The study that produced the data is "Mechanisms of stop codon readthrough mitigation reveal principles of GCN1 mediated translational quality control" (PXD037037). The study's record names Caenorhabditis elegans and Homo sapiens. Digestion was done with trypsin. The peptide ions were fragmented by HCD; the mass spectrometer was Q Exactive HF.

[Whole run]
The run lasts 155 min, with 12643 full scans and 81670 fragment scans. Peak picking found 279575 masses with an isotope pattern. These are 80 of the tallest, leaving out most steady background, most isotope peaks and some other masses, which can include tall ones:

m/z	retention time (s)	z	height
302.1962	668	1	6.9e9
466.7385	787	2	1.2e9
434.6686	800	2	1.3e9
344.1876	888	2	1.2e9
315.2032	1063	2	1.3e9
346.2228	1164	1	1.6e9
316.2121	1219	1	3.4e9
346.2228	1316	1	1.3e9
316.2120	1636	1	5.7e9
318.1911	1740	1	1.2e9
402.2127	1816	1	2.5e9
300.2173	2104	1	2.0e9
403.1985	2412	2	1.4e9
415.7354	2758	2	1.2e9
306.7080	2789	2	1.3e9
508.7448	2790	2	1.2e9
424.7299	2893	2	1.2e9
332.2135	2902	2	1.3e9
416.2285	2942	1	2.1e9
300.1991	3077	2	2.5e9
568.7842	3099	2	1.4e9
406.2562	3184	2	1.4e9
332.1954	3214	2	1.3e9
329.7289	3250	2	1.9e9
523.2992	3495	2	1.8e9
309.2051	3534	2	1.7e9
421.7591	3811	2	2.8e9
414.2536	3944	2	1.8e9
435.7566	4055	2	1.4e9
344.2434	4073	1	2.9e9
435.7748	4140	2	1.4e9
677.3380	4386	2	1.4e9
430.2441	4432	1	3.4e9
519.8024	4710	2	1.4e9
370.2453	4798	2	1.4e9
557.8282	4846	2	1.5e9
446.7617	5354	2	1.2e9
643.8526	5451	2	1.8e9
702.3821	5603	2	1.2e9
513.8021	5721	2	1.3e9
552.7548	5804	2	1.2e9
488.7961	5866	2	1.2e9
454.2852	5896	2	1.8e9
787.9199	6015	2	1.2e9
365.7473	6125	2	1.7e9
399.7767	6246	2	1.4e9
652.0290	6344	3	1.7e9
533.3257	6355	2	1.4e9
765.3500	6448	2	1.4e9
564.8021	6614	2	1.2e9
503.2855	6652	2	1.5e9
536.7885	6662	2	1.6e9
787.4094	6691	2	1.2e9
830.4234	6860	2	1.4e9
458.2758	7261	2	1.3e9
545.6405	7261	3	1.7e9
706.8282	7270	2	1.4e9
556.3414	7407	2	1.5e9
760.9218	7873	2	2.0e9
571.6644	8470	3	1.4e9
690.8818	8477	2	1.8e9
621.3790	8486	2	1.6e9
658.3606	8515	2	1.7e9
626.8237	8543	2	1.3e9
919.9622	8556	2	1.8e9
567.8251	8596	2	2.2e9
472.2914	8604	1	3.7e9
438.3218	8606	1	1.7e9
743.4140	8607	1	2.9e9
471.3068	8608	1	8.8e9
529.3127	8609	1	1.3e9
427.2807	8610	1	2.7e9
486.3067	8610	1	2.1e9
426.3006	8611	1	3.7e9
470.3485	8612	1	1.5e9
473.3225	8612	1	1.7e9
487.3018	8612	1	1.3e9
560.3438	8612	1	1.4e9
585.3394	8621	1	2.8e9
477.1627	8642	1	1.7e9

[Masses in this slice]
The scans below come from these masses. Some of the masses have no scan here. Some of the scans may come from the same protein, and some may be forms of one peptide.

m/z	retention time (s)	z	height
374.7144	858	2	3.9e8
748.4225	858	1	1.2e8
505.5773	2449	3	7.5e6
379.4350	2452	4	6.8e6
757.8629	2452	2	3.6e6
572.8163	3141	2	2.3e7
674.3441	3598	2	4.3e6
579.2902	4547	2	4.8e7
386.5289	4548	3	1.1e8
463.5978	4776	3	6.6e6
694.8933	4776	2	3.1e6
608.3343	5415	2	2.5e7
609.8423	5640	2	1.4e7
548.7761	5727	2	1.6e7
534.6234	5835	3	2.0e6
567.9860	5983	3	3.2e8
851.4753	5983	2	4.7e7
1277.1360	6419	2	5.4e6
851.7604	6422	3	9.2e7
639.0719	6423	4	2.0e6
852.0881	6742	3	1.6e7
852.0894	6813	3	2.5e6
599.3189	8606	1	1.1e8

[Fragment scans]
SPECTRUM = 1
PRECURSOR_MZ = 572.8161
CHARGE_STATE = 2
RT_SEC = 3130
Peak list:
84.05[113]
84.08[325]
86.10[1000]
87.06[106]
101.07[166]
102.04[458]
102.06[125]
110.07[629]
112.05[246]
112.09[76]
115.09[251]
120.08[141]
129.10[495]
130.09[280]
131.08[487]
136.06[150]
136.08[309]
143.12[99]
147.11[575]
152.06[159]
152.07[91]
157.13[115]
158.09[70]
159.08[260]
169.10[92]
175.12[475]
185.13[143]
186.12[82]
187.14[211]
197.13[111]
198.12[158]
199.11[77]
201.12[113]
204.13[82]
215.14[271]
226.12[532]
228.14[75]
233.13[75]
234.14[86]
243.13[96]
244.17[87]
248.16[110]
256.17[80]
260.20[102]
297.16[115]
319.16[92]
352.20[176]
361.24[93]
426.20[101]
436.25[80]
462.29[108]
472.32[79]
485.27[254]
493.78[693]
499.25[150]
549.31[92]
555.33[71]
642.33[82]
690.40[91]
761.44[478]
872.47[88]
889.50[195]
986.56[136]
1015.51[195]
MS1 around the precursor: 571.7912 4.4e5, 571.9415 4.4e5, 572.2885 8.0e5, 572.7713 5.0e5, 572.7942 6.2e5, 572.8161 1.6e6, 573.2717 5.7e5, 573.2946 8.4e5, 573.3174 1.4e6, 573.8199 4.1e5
Proposed peptides:
#1 SAPQAEVTTLK - 0.99
From: Cytochrome b-c1 complex subunit 1, mitochondrial (ucr-1, P98080)
Fragment ions: 147.11 = y1 +K, 260.20 = y2 +L, 361.24 = y3 +T, 462.29 = y4 +T, 690.40 = y6 +EV, 761.44 = y7 +A, 889.50 = y8 +Q, 986.56 = y9 +P, 493.78 = y9^2, 159.08 = b2 +SA, 129.10 = y1-18, 130.09 = y1-17, 872.47 = y8-17, 436.25 = y8-18^2, 485.27 = y9-17^2, 131.08 = a2, 228.14 = a3, 297.16 = internal APQ, 426.20 = internal PQAE, 84.05 = imm(E-18), 84.08 = imm(K-17), 86.10 = imm(L/I), 101.07 = imm(Q), 102.06 = imm(E)

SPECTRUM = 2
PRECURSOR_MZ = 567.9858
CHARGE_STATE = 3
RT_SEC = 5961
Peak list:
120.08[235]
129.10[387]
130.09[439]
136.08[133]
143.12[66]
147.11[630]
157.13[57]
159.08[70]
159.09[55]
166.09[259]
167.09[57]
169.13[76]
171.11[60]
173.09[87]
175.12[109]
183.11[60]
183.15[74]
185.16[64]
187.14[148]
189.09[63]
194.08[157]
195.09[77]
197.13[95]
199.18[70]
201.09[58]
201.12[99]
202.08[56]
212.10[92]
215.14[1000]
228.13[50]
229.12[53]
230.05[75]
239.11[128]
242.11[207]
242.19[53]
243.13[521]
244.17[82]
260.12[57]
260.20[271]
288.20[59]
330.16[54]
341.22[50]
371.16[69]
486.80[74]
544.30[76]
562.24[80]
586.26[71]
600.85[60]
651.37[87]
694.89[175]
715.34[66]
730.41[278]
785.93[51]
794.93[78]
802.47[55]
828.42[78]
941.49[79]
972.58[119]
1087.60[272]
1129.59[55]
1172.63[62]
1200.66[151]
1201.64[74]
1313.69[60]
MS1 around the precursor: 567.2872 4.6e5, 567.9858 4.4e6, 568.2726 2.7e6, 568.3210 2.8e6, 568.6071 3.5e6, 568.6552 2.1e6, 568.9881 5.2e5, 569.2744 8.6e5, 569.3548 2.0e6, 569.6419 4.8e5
Proposed peptides:
#1 LEASTIDTERVNLLK - 0.99
From: Cytochrome b-c1 complex subunit 1, mitochondrial (ucr-1, P98080)
Fragment ions: 147.11 = y1 +K, 260.20 = y2 +L, 187.14 = y3^2 +L, 244.17 = y4^2 +N, 972.58 = y8, 486.80 = y8^2, 1087.60 = y9 +D, 544.30 = y9^2, 600.85 = y10^2 +I, 651.37 = y11^2 +T, 694.89 = y12^2 +S, 730.41 = y13^2 +A, 794.93 = y14^2 +E, 243.13 = b2 +LE, 129.10 = y1-18, 130.09 = y1-17, 242.19 = y2-18, 785.93 = y14-18^2, 215.14 = a2, 159.08 = internal AS, 173.09 = internal EA-28, 189.09 = internal ST, 201.09 = internal EA, 201.12 = internal ID-28, 228.13 = internal NL, 229.12 = internal ID, 242.11 = internal AST-18, 260.12 = internal AST, 330.16 = internal TID, 341.22 = internal NLL

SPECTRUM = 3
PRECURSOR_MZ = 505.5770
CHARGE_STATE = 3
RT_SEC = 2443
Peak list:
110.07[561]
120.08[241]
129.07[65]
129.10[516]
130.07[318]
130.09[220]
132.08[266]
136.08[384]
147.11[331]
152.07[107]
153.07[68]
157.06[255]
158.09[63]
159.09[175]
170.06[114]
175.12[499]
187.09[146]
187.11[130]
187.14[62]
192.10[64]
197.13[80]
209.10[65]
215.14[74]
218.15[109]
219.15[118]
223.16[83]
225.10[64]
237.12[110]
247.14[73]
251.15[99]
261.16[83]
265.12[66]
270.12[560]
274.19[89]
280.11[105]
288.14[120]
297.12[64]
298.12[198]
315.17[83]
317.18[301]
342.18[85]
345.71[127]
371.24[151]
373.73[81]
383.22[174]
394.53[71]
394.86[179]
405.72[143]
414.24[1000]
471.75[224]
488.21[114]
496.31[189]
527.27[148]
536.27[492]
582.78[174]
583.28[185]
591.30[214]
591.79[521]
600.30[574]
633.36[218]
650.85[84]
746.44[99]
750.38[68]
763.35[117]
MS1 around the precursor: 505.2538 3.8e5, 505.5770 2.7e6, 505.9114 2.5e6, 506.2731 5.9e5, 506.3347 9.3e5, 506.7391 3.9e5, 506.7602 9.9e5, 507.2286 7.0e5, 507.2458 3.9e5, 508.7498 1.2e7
Proposed peptides:
#1 EWQEDHYRPVR - 0.99
From: Cytochrome b-c1 complex subunit 1, mitochondrial (ucr-1, P98080)
Fragment ions: 175.12 = y1 +R, 274.19 = y2 +V, 371.24 = y3 +P, 345.71 = y5^2 +YR, 414.24 = y6^2 +H, 471.75 = y7^2 +D, 536.27 = y8^2 +E, 600.30 = y9^2 +Q, 158.09 = y1-17, 405.72 = y6-17^2, 527.27 = y8-18^2, 591.30 = y9-18^2, 591.79 = y9-17^2, 298.12 = b2-18, 288.14 = a2, 197.13 = internal PV, 110.07 = imm(H), 136.08 = imm(Y), 159.09 = imm(W)

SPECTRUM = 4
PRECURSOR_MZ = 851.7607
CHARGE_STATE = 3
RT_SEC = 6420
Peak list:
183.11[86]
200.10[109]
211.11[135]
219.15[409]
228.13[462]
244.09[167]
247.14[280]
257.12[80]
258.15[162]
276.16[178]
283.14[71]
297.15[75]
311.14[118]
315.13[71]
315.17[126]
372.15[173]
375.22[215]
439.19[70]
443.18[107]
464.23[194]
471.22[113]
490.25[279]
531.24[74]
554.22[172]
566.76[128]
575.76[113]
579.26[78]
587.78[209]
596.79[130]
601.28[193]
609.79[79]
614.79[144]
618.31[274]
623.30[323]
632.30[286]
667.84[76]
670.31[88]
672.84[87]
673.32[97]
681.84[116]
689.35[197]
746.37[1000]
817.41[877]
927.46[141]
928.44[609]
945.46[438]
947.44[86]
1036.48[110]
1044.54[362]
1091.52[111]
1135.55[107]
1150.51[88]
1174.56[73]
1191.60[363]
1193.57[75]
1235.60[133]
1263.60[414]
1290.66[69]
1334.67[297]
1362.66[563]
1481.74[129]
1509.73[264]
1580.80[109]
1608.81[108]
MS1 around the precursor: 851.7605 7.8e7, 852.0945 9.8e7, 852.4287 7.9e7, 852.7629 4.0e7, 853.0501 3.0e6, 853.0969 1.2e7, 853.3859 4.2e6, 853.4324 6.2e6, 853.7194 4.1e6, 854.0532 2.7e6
Proposed peptides:
#1 LNSFTERDQTAVFVQAGAQDVEK - 0.99
From: Cytochrome b-c1 complex subunit 1, mitochondrial (ucr-1, P98080)
Fragment ions: 276.16 = y2 +EK, 375.22 = y3 +V, 490.25 = y4 +D, 618.31 = y5 +Q, 689.35 = y6 +A, 746.37 = y7 +G, 817.41 = y8 +A, 945.46 = y9 +Q, 1044.54 = y10 +V, 1191.60 = y11 +F, 1290.66 = y12 +V, 228.13 = b2 +LN, 315.17 = b3 +S, 1091.52 = b9, 596.79 = b10^2 +T, 1263.60 = b11 +A, 632.30 = b11^2, 1362.66 = b12 +V, 681.84 = b12^2, 1509.73 = b13 +F, 1608.81 = b14 +V, 258.15 = y2-18, 601.28 = y5-17, 927.46 = y9-18, 928.44 = y9-17, 464.23 = y9-18^2, 211.11 = b2-17, 297.15 = b3-18, 587.78 = b10-18^2, 623.30 = b11-18^2, 672.84 = b12-18^2, 673.32 = b12-17^2, 1235.60 = a11, 1334.67 = a12, 1481.74 = a13, 1580.80 = a14, 200.10 = internal QA, 219.15 = internal VF-28, 244.09 = internal DQ, 247.14 = internal VF, 257.12 = internal QAG, 315.13 = internal AQD, 372.15 = internal GAQD

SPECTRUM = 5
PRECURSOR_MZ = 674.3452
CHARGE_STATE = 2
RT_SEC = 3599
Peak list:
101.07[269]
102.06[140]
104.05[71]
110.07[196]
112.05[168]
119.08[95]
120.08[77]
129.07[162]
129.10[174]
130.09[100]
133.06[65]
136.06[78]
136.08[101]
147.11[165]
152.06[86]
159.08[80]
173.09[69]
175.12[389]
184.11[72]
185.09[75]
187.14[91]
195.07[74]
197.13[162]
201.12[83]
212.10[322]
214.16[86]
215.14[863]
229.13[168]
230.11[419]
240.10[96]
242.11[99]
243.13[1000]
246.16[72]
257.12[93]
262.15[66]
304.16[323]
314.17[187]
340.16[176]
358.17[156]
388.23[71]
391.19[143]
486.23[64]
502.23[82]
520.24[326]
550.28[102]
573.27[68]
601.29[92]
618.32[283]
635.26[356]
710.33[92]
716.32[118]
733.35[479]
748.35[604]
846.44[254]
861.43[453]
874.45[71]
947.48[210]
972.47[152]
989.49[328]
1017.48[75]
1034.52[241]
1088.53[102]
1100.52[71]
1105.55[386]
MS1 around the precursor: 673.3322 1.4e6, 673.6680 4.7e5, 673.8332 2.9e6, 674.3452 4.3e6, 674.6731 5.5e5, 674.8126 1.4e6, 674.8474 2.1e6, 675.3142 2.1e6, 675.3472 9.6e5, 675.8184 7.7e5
Compared with scan 2, the neutral mass is about 354.26 Da lighter. Recurring here: scan 2's b2. Moved by the same mass: that scan's y8 to 618.32 (y5 here), y9 to 733.35 (y6 here).
Proposed peptides:
#1 LEASTIDTERVN - 0.99
From: Cytochrome b-c1 complex subunit 1, mitochondrial (ucr-1, P98080)
Fragment ions: 133.06 = y1 +N, 388.23 = y3 +RV, 618.32 = y5 +TE, 733.35 = y6 +D, 846.44 = y7 +I, 947.48 = y8 +T, 1034.52 = y9 +S, 1105.55 = y10 +A, 243.13 = b2 +LE, 314.17 = b3 +A, 601.29 = y5-17, 716.32 = y6-17, 358.17 = y6-18^2, 1017.48 = y9-17, 1088.53 = y10-17, 215.14 = a2, 502.23 = internal DTER, 102.06 = imm(E)

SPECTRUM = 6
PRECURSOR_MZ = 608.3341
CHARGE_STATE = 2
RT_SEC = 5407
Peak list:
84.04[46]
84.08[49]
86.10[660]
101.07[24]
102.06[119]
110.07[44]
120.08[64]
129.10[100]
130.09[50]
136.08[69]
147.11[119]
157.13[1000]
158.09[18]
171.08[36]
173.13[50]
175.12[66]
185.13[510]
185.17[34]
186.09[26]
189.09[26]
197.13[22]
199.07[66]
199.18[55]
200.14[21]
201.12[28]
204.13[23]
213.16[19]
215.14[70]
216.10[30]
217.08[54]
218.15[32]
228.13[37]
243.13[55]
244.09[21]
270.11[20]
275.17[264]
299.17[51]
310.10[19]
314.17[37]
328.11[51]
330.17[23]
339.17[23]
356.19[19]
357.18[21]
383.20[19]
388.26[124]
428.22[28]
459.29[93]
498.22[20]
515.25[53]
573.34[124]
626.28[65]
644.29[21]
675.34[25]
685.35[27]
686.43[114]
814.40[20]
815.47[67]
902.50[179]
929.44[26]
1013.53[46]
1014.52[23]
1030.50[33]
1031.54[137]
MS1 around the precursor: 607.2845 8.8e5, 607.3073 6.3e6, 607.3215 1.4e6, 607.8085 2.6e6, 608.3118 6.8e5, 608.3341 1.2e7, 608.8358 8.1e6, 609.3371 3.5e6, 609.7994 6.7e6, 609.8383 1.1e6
Proposed peptides:
#1 ALESELNAIGAK - 0.99
From: Cytochrome b-c1 complex subunit 1, mitochondrial (ucr-1, P98080)
Fragment ions: 147.11 = y1 +K, 218.15 = y2 +A, 275.17 = y3 +G, 388.26 = y4 +I, 459.29 = y5 +A, 573.34 = y6 +N, 815.47 = y8 +EL, 902.50 = y9 +S, 1031.54 = y10 +E, 185.13 = b2 +AL, 314.17 = b3 +E, 129.10 = y1-18, 130.09 = y1-17, 200.14 = y2-18, 201.12 = y2-17, 1013.53 = y10-18, 1014.52 = y10-17, 383.20 = b4-18, 157.13 = a2, 158.09 = internal NA-28, 186.09 = internal NA, 189.09 = internal ES-28, 199.07 = internal ES-18, 215.14 = internal LE-28, 217.08 = internal ES, 228.13 = internal LN, 243.13 = internal LE, 299.17 = internal LNA, 330.17 = internal LES, 339.17 = internal ELN-18, 356.19 = internal NAIG, 357.18 = internal ELN, 428.22 = internal ELNA, 84.04 = imm(E-18), 84.08 = imm(K-17), 86.10 = imm(L/I), 102.06 = imm(E)

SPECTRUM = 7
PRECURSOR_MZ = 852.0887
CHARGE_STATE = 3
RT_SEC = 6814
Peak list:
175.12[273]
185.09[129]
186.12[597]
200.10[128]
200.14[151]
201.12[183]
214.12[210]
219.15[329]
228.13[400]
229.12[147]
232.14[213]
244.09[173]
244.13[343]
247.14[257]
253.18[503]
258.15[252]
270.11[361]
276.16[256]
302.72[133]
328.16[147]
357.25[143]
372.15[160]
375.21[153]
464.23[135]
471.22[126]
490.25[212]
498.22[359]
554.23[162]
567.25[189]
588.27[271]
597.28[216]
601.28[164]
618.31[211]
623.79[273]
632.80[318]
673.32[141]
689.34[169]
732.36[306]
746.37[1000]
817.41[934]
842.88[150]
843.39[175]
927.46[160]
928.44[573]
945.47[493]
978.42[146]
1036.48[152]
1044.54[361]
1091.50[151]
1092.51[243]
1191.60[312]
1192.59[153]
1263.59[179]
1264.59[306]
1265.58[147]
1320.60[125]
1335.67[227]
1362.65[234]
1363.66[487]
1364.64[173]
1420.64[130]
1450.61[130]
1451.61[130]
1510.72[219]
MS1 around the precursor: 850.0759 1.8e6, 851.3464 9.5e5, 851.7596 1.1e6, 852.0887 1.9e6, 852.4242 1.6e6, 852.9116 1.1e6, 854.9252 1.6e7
Against scan 4, the neutral mass is about 0.98 Da heavier. Shared peaks include scan 4's y4, y5, y6, y7, y8, y9, y10 and y11. Moved by the same mass, divided by the ion's charge: scan 4's b2 to 229.12, b9 to 1092.51, b10^2 to 597.28, b11 to 1264.59, b11^2 to 632.80.
Proposed peptides:
#1 LN[Deamidated]SFTERDQTAVFVQAGAQDVEK - 0.70
#2 LNSFTERDQ[Deamidated]TAVFVQAGAQDVEK - 0.20
The fragments leave the site open.
From: Cytochrome b-c1 complex subunit 1, mitochondrial (ucr-1, P98080)
Fragment ions (top candidate): 276.16 = y2 +EK, 490.25 = y4 +DV, 618.31 = y5 +Q, 689.34 = y6 +A, 746.37 = y7 +G, 817.41 = y8 +A, 945.47 = y9 +Q, 1044.54 = y10 +V, 1191.60 = y11 +F, 229.12 = b2 +LN[Deamidated], 1092.51 = b9, 597.28 = b10^2 +T, 1264.59 = b11 +A, 632.80 = b11^2, 1363.66 = b12 +V, 1510.72 = b13 +F, 258.15 = y2-18, 601.28 = y5-17, 927.46 = y9-18, 928.44 = y9-17, 464.23 = y9-18^2, 588.27 = b10-18^2, 623.79 = b11-18^2, 673.32 = b12-18^2, 201.12 = a2, 200.10 = internal QA, 200.14 = internal VQ-28, 219.15 = internal VF-28, 228.13 = internal VQ, 244.09 = internal DQ, 247.14 = internal VF, 328.16 = internal QAGA, 372.15 = internal GAQD

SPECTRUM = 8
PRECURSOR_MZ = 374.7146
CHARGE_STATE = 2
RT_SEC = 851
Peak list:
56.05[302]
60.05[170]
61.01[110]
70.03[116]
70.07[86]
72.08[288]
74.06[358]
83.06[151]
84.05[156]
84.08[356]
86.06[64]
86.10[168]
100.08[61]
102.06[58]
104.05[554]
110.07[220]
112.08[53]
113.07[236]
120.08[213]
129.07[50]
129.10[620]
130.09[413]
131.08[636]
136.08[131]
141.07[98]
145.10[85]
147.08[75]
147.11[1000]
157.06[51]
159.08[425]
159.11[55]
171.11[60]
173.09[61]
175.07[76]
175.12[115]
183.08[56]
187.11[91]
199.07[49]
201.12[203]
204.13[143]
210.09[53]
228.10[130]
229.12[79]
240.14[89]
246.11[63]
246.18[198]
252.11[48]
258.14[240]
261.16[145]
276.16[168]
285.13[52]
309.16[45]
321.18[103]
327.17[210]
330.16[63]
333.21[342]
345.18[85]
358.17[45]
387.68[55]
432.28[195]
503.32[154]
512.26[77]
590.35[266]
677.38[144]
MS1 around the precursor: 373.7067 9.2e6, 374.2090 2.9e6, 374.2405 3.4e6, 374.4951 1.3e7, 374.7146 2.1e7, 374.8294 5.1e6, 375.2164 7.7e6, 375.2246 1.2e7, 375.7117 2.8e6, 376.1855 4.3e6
Proposed peptides:
#1 ASSAVSVK - 0.99
From: Cytochrome b-c1 complex subunit 1, mitochondrial (ucr-1, P98080)
Fragment ions: 147.11 = y1 +K, 246.18 = y2 +V, 333.21 = y3 +S, 432.28 = y4 +V, 503.32 = y5 +A, 590.35 = y6 +S, 677.38 = y7 +S, 159.08 = b2 +AS, 246.11 = b3 +S, 129.10 = y1-18, 130.09 = y1-17, 141.07 = b2-18, 228.10 = b3-18, 131.08 = a2, 240.14 = internal SAV-18, 258.14 = internal SAV, 345.18 = internal SSAV, 60.05 = imm(S), 72.08 = imm(V), 84.08 = imm(K-17)

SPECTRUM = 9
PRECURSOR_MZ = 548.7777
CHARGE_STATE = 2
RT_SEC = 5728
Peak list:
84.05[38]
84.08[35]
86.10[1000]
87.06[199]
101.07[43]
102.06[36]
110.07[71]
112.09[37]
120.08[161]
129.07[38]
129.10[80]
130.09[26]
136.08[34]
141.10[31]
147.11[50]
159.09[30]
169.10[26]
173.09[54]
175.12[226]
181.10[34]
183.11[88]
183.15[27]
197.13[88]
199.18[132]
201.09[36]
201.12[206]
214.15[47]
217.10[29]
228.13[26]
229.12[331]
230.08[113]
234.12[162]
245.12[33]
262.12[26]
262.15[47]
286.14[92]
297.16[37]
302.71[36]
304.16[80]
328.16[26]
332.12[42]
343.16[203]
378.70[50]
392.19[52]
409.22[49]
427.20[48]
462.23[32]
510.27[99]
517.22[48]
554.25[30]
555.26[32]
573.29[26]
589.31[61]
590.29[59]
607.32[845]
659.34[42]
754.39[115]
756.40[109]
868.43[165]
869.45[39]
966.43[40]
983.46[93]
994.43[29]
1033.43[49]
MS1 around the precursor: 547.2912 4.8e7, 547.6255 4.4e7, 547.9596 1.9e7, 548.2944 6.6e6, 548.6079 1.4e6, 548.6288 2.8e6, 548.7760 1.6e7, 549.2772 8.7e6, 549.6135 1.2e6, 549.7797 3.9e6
Proposed peptides:
#1 LDNFPTFSR - 0.99
From: Probable U2 small nuclear ribonucleoprotein A' (mog-2, Q9BLB6)
Fragment ions: 175.12 = y1 +R, 262.15 = y2 +S, 409.22 = y3 +F, 510.27 = y4 +T, 607.32 = y5 +P, 304.16 = y5^2, 754.39 = y6 +F, 868.43 = y7 +N, 983.46 = y8 +D, 229.12 = b2 +LD, 343.16 = b3 +N, 245.12 = y2-17, 392.19 = y3-17, 589.31 = y5-18, 590.29 = y5-17, 966.43 = y8-17, 201.12 = a2, 230.08 = internal DN, 234.12 = internal NF-28, 262.12 = internal NF, 86.10 = imm(L/I), 87.06 = imm(N), 112.09 = imm(R-17), 120.08 = imm(F)

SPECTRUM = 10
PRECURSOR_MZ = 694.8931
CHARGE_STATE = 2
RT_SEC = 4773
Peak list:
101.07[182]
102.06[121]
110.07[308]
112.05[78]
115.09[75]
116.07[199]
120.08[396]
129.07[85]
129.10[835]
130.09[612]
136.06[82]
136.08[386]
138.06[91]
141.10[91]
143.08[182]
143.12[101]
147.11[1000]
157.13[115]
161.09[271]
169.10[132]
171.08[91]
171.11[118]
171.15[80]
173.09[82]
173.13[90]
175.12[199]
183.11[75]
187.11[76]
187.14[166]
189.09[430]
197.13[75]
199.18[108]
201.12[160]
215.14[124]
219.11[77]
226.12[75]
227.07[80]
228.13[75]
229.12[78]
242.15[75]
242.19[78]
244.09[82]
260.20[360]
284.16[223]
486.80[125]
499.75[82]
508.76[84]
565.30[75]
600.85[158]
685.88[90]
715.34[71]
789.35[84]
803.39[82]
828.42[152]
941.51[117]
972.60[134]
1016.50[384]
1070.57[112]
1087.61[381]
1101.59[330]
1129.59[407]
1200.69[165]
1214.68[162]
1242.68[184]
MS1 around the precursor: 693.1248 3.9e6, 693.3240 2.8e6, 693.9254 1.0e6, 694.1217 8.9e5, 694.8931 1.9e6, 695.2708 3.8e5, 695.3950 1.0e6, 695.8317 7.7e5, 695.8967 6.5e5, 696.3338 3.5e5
Against scan 2, the neutral mass is about 313.16 Da lighter. Shared peaks include that scan's y1, y2, y8^2, y9 and y10^2.
Proposed peptides:
#1 STIDTERVNLLK - 0.99
From: Cytochrome b-c1 complex subunit 1, mitochondrial (ucr-1, P98080)
Fragment ions: 147.11 = y1 +K, 260.20 = y2 +L, 486.80 = y8^2, 1087.61 = y9 +D, 1200.69 = y10 +I, 600.85 = y10^2, 189.09 = b2 +ST, 803.39 = b7, 1016.50 = b9 +VN, 508.76 = b9^2, 1129.59 = b10 +L, 565.30 = b10^2, 1242.68 = b11 +L, 129.10 = y1-18, 130.09 = y1-17, 242.19 = y2-18, 171.08 = b2-18, 284.16 = b3-18, 499.75 = b9-18^2, 161.09 = a2, 1101.59 = a10, 1214.68 = a11, 685.88 = precursor-18^2, 187.14 = internal TI-28, 197.13 = internal TI-18, 201.12 = internal ID-28, 215.14 = internal TI, 228.13 = internal NL, 229.12 = internal ID, 102.06 = imm(E)

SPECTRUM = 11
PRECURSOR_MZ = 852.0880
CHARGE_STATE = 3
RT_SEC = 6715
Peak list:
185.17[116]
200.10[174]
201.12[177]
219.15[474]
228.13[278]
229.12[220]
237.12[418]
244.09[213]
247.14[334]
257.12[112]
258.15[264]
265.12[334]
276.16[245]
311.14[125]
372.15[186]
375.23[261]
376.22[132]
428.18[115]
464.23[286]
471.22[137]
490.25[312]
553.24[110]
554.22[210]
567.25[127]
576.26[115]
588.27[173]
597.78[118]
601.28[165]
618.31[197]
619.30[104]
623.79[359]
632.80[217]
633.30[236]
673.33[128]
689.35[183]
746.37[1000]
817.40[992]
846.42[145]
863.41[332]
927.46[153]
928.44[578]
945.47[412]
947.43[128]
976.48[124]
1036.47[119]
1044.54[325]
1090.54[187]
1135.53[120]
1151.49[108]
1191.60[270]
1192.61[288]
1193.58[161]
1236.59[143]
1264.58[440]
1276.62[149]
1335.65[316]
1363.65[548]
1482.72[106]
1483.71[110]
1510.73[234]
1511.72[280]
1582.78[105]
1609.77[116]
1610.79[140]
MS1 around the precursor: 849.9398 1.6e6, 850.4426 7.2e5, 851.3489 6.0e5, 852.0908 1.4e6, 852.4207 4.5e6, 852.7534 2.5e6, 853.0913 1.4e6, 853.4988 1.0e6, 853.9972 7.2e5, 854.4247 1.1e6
Compared with scan 4, this peptide measures about 0.98 Da heavier. Shared peaks include that scan's y4, y5, y6, y7, y8, y9, y10 and y11. Moved by the same mass, divided by the ion's charge: scan 4's b2 to 229.12, b11 to 1264.58, b11^2 to 632.80, b12 to 1363.65, b13 to 1510.73.
Proposed peptides:
#1 LN[Deamidated]SFTERDQTAVFVQAGAQDVEK - 0.75
#2 LNSFTERDQ[Deamidated]TAVFVQAGAQDVEK - 0.10
The fragments leave the site open.
From: Cytochrome b-c1 complex subunit 1, mitochondrial (ucr-1, P98080)
Fragment ions (top candidate): 276.16 = y2 +EK, 375.23 = y3 +V, 490.25 = y4 +D, 618.31 = y5 +Q, 689.35 = y6 +A, 746.37 = y7 +G, 817.40 = y8 +A, 945.47 = y9 +Q, 1044.54 = y10 +V, 1191.60 = y11 +F, 229.12 = b2 +LN[Deamidated], 1264.58 = b11, 632.80 = b11^2, 1363.65 = b12 +V, 1510.73 = b13 +F, 1609.77 = b14 +V, 258.15 = y2-18, 601.28 = y5-17, 927.46 = y9-18, 928.44 = y9-17, 464.23 = y9-18^2, 588.27 = b10-18^2, 623.79 = b11-18^2, 673.33 = b12-18^2, 201.12 = a2, 1236.59 = a11, 1335.65 = a12, 1482.72 = a13, 846.42 = precursor-17^3, 200.10 = internal QA, 219.15 = internal VF-28, 228.13 = internal VQ, 244.09 = internal DQ, 247.14 = internal VF, 257.12 = internal QAG, 372.15 = internal GAQD, 633.30 = b11^2 iso1, 1192.61 = y11 iso1, 1511.72 = b13 iso1

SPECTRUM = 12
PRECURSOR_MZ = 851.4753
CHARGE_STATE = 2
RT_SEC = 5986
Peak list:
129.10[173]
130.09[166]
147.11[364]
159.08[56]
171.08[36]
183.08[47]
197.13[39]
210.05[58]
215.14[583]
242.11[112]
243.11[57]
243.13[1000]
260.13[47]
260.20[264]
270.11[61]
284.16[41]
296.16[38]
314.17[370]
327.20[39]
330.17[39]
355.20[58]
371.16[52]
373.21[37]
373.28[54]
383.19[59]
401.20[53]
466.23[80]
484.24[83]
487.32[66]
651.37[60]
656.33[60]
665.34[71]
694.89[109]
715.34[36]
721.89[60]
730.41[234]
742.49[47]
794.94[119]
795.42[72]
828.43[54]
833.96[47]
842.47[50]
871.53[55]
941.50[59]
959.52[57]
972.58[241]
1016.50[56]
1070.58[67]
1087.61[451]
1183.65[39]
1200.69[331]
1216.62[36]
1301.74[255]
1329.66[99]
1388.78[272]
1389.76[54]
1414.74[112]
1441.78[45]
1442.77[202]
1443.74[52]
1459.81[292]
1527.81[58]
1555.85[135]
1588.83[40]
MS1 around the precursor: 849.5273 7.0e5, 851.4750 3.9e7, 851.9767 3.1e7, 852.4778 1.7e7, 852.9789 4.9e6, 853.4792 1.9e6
The same neutral mass as scan 2, at another charge and at about the same time. Shared peaks include scan 2's y1, y2, y8, y9, y11^2, y12^2, y13^2 and y14^2.
Proposed peptides:
#1 LEASTIDTERVNLLK - 0.99
From: Cytochrome b-c1 complex subunit 1, mitochondrial (ucr-1, P98080)
Fragment ions: 147.11 = y1 +K, 260.20 = y2 +L, 373.28 = y3 +L, 487.32 = y4 +N, 742.49 = y6 +RV, 871.53 = y7 +E, 972.58 = y8 +T, 1087.61 = y9 +D, 1200.69 = y10 +I, 1301.74 = y11 +T, 651.37 = y11^2, 1388.78 = y12 +S, 694.89 = y12^2, 1459.81 = y13 +A, 730.41 = y13^2, 794.94 = y14^2 +E, 243.13 = b2 +LE, 314.17 = b3 +A, 401.20 = b4 +S, 1329.66 = b12, 665.34 = b12^2, 1442.77 = b13 +L, 721.89 = b13^2, 1555.85 = b14 +L, 129.10 = y1-18, 130.09 = y1-17, 1070.58 = y9-17, 1183.65 = y10-17, 1441.78 = y13-18, 296.16 = b3-18, 383.19 = b4-18, 484.24 = b5-18, 656.33 = b12-18^2, 215.14 = a2, 373.21 = a4, 842.47 = precursor-18^2, 159.08 = internal AS, 242.11 = internal AST-18, 260.13 = internal AST, 327.20 = internal VNL, 330.17 = internal TID

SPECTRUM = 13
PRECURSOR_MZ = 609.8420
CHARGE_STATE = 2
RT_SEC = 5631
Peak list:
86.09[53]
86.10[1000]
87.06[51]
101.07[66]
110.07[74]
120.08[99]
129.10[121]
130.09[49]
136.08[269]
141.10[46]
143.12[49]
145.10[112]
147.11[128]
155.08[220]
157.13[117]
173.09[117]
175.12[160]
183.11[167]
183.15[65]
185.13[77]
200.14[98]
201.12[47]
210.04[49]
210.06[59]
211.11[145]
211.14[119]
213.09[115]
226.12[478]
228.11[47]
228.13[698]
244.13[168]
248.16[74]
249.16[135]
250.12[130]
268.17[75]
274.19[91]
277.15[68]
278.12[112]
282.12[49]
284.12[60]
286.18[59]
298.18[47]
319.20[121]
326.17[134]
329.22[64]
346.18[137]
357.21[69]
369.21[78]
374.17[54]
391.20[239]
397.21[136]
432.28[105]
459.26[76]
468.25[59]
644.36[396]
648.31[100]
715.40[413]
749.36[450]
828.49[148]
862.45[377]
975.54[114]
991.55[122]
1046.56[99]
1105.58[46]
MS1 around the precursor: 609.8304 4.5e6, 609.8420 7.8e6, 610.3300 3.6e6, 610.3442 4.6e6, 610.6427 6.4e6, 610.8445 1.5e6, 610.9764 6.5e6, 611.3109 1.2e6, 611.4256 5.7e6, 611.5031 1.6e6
Proposed peptides:
#1 INYIAPDIATK - 0.99
From: Probable U2 small nuclear ribonucleoprotein A' (mog-2, Q9BLB6)
Fragment ions: 147.11 = y1 +K, 248.16 = y2 +T, 319.20 = y3 +A, 432.28 = y4 +I, 644.36 = y6 +PD, 715.40 = y7 +A, 828.49 = y8 +I, 991.55 = y9 +Y, 1105.58 = y10 +N, 228.13 = b2 +IN, 391.20 = b3 +Y, 129.10 = y1-18, 130.09 = y1-17, 211.11 = b2-17, 374.17 = b3-17, 200.14 = a2, 145.10 = internal AT-28, 155.08 = internal AT-18, 157.13 = internal IA-28, 173.09 = internal AT, 185.13 = internal IA, 213.09 = internal PD, 249.16 = internal YI-28, 250.12 = internal NY-28, 268.17 = internal IAT-18, 277.15 = internal YI, 278.12 = internal NY, 284.12 = internal APD, 286.18 = internal IAT, 326.17 = internal PDI, 397.21 = internal IAPD, 86.10 = imm(L/I), 87.06 = imm(N), 136.08 = imm(Y)

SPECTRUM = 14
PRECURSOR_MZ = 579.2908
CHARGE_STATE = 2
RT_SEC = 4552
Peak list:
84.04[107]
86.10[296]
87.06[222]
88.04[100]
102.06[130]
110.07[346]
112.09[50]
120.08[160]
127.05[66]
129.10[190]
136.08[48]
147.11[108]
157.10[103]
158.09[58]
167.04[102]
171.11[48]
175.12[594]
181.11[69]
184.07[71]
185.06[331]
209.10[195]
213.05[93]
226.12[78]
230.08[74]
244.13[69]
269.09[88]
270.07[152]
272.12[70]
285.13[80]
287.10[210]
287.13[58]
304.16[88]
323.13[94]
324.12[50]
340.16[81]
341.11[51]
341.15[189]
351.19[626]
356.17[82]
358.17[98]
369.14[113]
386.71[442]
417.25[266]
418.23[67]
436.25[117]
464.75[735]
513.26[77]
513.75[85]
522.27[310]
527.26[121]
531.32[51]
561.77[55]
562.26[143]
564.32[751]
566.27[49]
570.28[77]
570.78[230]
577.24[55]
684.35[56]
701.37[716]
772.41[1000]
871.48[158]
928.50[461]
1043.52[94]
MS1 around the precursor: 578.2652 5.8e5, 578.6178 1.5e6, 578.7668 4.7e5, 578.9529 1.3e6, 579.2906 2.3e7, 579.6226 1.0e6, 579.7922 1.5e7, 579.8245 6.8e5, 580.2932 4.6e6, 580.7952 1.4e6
Proposed peptides:
#1 NN[Deamidated]GVAHFLER - 0.99
From: Cytochrome b-c1 complex subunit 1, mitochondrial (ucr-1, P98080)
Fragment ions: 175.12 = y1 +R, 304.16 = y2 +E, 417.25 = y3 +L, 564.32 = y4 +F, 701.37 = y5 +H, 351.19 = y5^2, 772.41 = y6 +A, 386.71 = y6^2, 871.48 = y7 +V, 436.25 = y7^2, 928.50 = y8 +G, 464.75 = y8^2, 1043.52 = y9 +N[Deamidated], 522.27 = y9^2, 230.08 = b2 +NN[Deamidated], 287.10 = b3 +G, 158.09 = y1-17, 287.13 = y2-17, 684.35 = y5-17, 513.26 = y9-18^2, 513.75 = y9-17^2, 213.05 = b2-17, 269.09 = b3-18, 270.07 = b3-17, 369.14 = b4-17, 577.24 = b6-17, 87.06 = a1, 570.28 = precursor-18^2, 570.78 = precursor-17^2, 129.10 = internal GV-28, 157.10 = internal GV, 171.11 = internal VA, 181.11 = internal AH-28, 209.10 = internal AH, 272.12 = internal N[Deamidated]GV, 285.13 = internal HF, 356.17 = internal AHF, 527.26 = internal HFLE, 84.04 = imm(E-18), 86.10 = imm(L/I), 102.06 = imm(E), 110.07 = imm(H), 112.09 = imm(R-17), 120.08 = imm(F)

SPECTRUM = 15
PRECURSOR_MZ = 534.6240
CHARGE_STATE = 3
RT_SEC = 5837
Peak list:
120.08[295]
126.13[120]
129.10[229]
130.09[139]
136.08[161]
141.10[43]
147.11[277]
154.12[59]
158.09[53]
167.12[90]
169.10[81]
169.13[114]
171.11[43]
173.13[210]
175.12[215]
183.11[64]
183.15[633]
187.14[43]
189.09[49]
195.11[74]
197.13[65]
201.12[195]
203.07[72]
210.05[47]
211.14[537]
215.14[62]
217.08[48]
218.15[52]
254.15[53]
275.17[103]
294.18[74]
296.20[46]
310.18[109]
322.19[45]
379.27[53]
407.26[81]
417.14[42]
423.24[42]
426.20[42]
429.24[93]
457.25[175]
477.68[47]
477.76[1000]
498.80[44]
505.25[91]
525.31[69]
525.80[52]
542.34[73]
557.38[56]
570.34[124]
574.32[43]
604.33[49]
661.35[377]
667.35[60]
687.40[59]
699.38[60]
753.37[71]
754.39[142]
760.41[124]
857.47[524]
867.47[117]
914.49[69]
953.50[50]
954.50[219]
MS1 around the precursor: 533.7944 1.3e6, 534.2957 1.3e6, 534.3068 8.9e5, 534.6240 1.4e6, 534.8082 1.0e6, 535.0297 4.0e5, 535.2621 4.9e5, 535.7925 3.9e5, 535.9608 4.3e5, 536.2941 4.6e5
Against scan 6, the neutral mass is about 386.20 Da heavier. Shared peaks include that scan's y1, y2 and y3.
Proposed peptides:
#1 RASAALESELN[Deamidated]AIGAK - 0.85
From: Cytochrome b-c1 complex subunit 1, mitochondrial (ucr-1, P98080)
Fragment ions: 147.11 = y1 +K, 218.15 = y2 +A, 275.17 = y3 +G, 574.32 = y6 +N[Deamidated]AI, 687.40 = y7 +L, 158.09 = b3^2 +RAS, 457.25 = b5 +AA, 570.34 = b6 +L, 699.38 = b7 +E, 129.10 = y1-18, 130.09 = y1-17, 201.12 = y2-17, 542.34 = a6

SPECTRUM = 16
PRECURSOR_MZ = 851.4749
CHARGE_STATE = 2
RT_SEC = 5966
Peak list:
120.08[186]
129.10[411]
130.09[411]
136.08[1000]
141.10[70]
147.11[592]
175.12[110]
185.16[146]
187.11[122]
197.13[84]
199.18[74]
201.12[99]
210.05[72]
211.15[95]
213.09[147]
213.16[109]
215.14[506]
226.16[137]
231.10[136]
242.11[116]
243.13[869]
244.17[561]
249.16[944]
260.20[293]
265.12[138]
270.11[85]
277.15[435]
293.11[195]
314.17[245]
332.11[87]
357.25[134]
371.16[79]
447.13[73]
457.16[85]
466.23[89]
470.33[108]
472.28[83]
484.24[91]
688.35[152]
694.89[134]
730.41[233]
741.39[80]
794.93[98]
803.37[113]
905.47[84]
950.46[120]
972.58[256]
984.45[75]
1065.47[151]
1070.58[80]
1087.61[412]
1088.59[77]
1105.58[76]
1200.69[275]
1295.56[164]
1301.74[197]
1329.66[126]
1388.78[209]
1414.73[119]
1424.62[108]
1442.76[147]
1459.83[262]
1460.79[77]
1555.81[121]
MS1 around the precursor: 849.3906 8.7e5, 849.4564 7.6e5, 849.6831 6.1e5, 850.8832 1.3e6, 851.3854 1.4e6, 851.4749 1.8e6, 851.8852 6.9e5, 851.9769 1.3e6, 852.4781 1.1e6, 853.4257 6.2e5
Same neutral mass as scan 2, in a different charge state and at about the same time. The peaks in common include scan 2's b2, y1, y2, y8, y9, y12^2, y13^2 and y14^2.
Proposed peptides:
#1 LEASTIDTERVNLLK - 0.99
From: Cytochrome b-c1 complex subunit 1, mitochondrial (ucr-1, P98080)
Fragment ions: 147.11 = y1 +K, 260.20 = y2 +L, 972.58 = y8, 1087.61 = y9 +D, 1200.69 = y10 +I, 1301.74 = y11 +T, 1388.78 = y12 +S, 694.89 = y12^2, 1459.83 = y13 +A, 730.41 = y13^2, 794.93 = y14^2 +E, 243.13 = b2 +LE, 314.17 = b3 +A, 1329.66 = b12, 1442.76 = b13 +L, 1555.81 = b14 +L, 129.10 = y1-18, 130.09 = y1-17, 1070.58 = y9-17, 484.24 = b5-18, 215.14 = a2, 213.09 = internal TE-18, 231.10 = internal TE
Likely interfering peptide: IYETEDFDSEDLPK, 2+, precursor 850.88. Ions: 244.17 = y2, 277.15 = b2, 357.25 = y3, 472.28 = y4, 688.35 = y6, 803.37 = y7, 1065.47 = y9, 1295.56 = y11, 1424.62 = y12

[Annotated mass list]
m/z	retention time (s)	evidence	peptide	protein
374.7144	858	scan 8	ASSAVSVK	ucr-1
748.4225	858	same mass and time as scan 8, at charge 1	ASSAVSVK	ucr-1
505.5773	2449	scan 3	EWQEDHYRPVR	ucr-1
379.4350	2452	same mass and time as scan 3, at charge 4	EWQEDHYRPVR	ucr-1
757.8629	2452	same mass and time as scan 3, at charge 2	EWQEDHYRPVR	ucr-1
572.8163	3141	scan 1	SAPQAEVTTLK	ucr-1
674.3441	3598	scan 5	LEASTIDTERVN	ucr-1
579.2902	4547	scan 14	NN[Deamidated]GVAHFLER	ucr-1
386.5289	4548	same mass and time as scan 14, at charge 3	NN[Deamidated]GVAHFLER	ucr-1
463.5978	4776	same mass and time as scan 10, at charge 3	STIDTERVNLLK	ucr-1
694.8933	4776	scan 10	STIDTERVNLLK	ucr-1
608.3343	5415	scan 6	ALESELNAIGAK	ucr-1
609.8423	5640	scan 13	INYIAPDIATK	mog-2
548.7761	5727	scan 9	LDNFPTFSR	mog-2
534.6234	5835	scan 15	RASAALESELN[Deamidated]AIGAK	ucr-1
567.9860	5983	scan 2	LEASTIDTERVNLLK	ucr-1
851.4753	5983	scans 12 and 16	LEASTIDTERVNLLK	ucr-1
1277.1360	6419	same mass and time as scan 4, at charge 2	LNSFTERDQTAVFVQAGAQDVEK	ucr-1
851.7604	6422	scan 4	LNSFTERDQTAVFVQAGAQDVEK	ucr-1
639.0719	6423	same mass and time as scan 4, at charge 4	LNSFTERDQTAVFVQAGAQDVEK	ucr-1
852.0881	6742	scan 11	LN[Deamidated]SFTERDQTAVFVQAGAQDVEK (site uncertain)	ucr-1
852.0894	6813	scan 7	LN[Deamidated]SFTERDQTAVFVQAGAQDVEK (site uncertain)	ucr-1
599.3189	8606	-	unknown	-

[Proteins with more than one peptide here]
- Scans 1, 2, 3, 4, 5, 6, 7, 8, 10, 11, 12, 14, 15 and 16: 10 peptides of Cytochrome b-c1 complex subunit 1, mitochondrial (ucr-1, P98080). These scans cover residues 22-29, 34-44, 76-85, 94-132, 146-160 and 208-218 of its 471 residues.
- Scans 9 and 13: 2 peptides of Probable U2 small nuclear ribonucleoprotein A' (mog-2, Q9BLB6). These scans cover residues 57-65 and 76-86 of its 253 residues.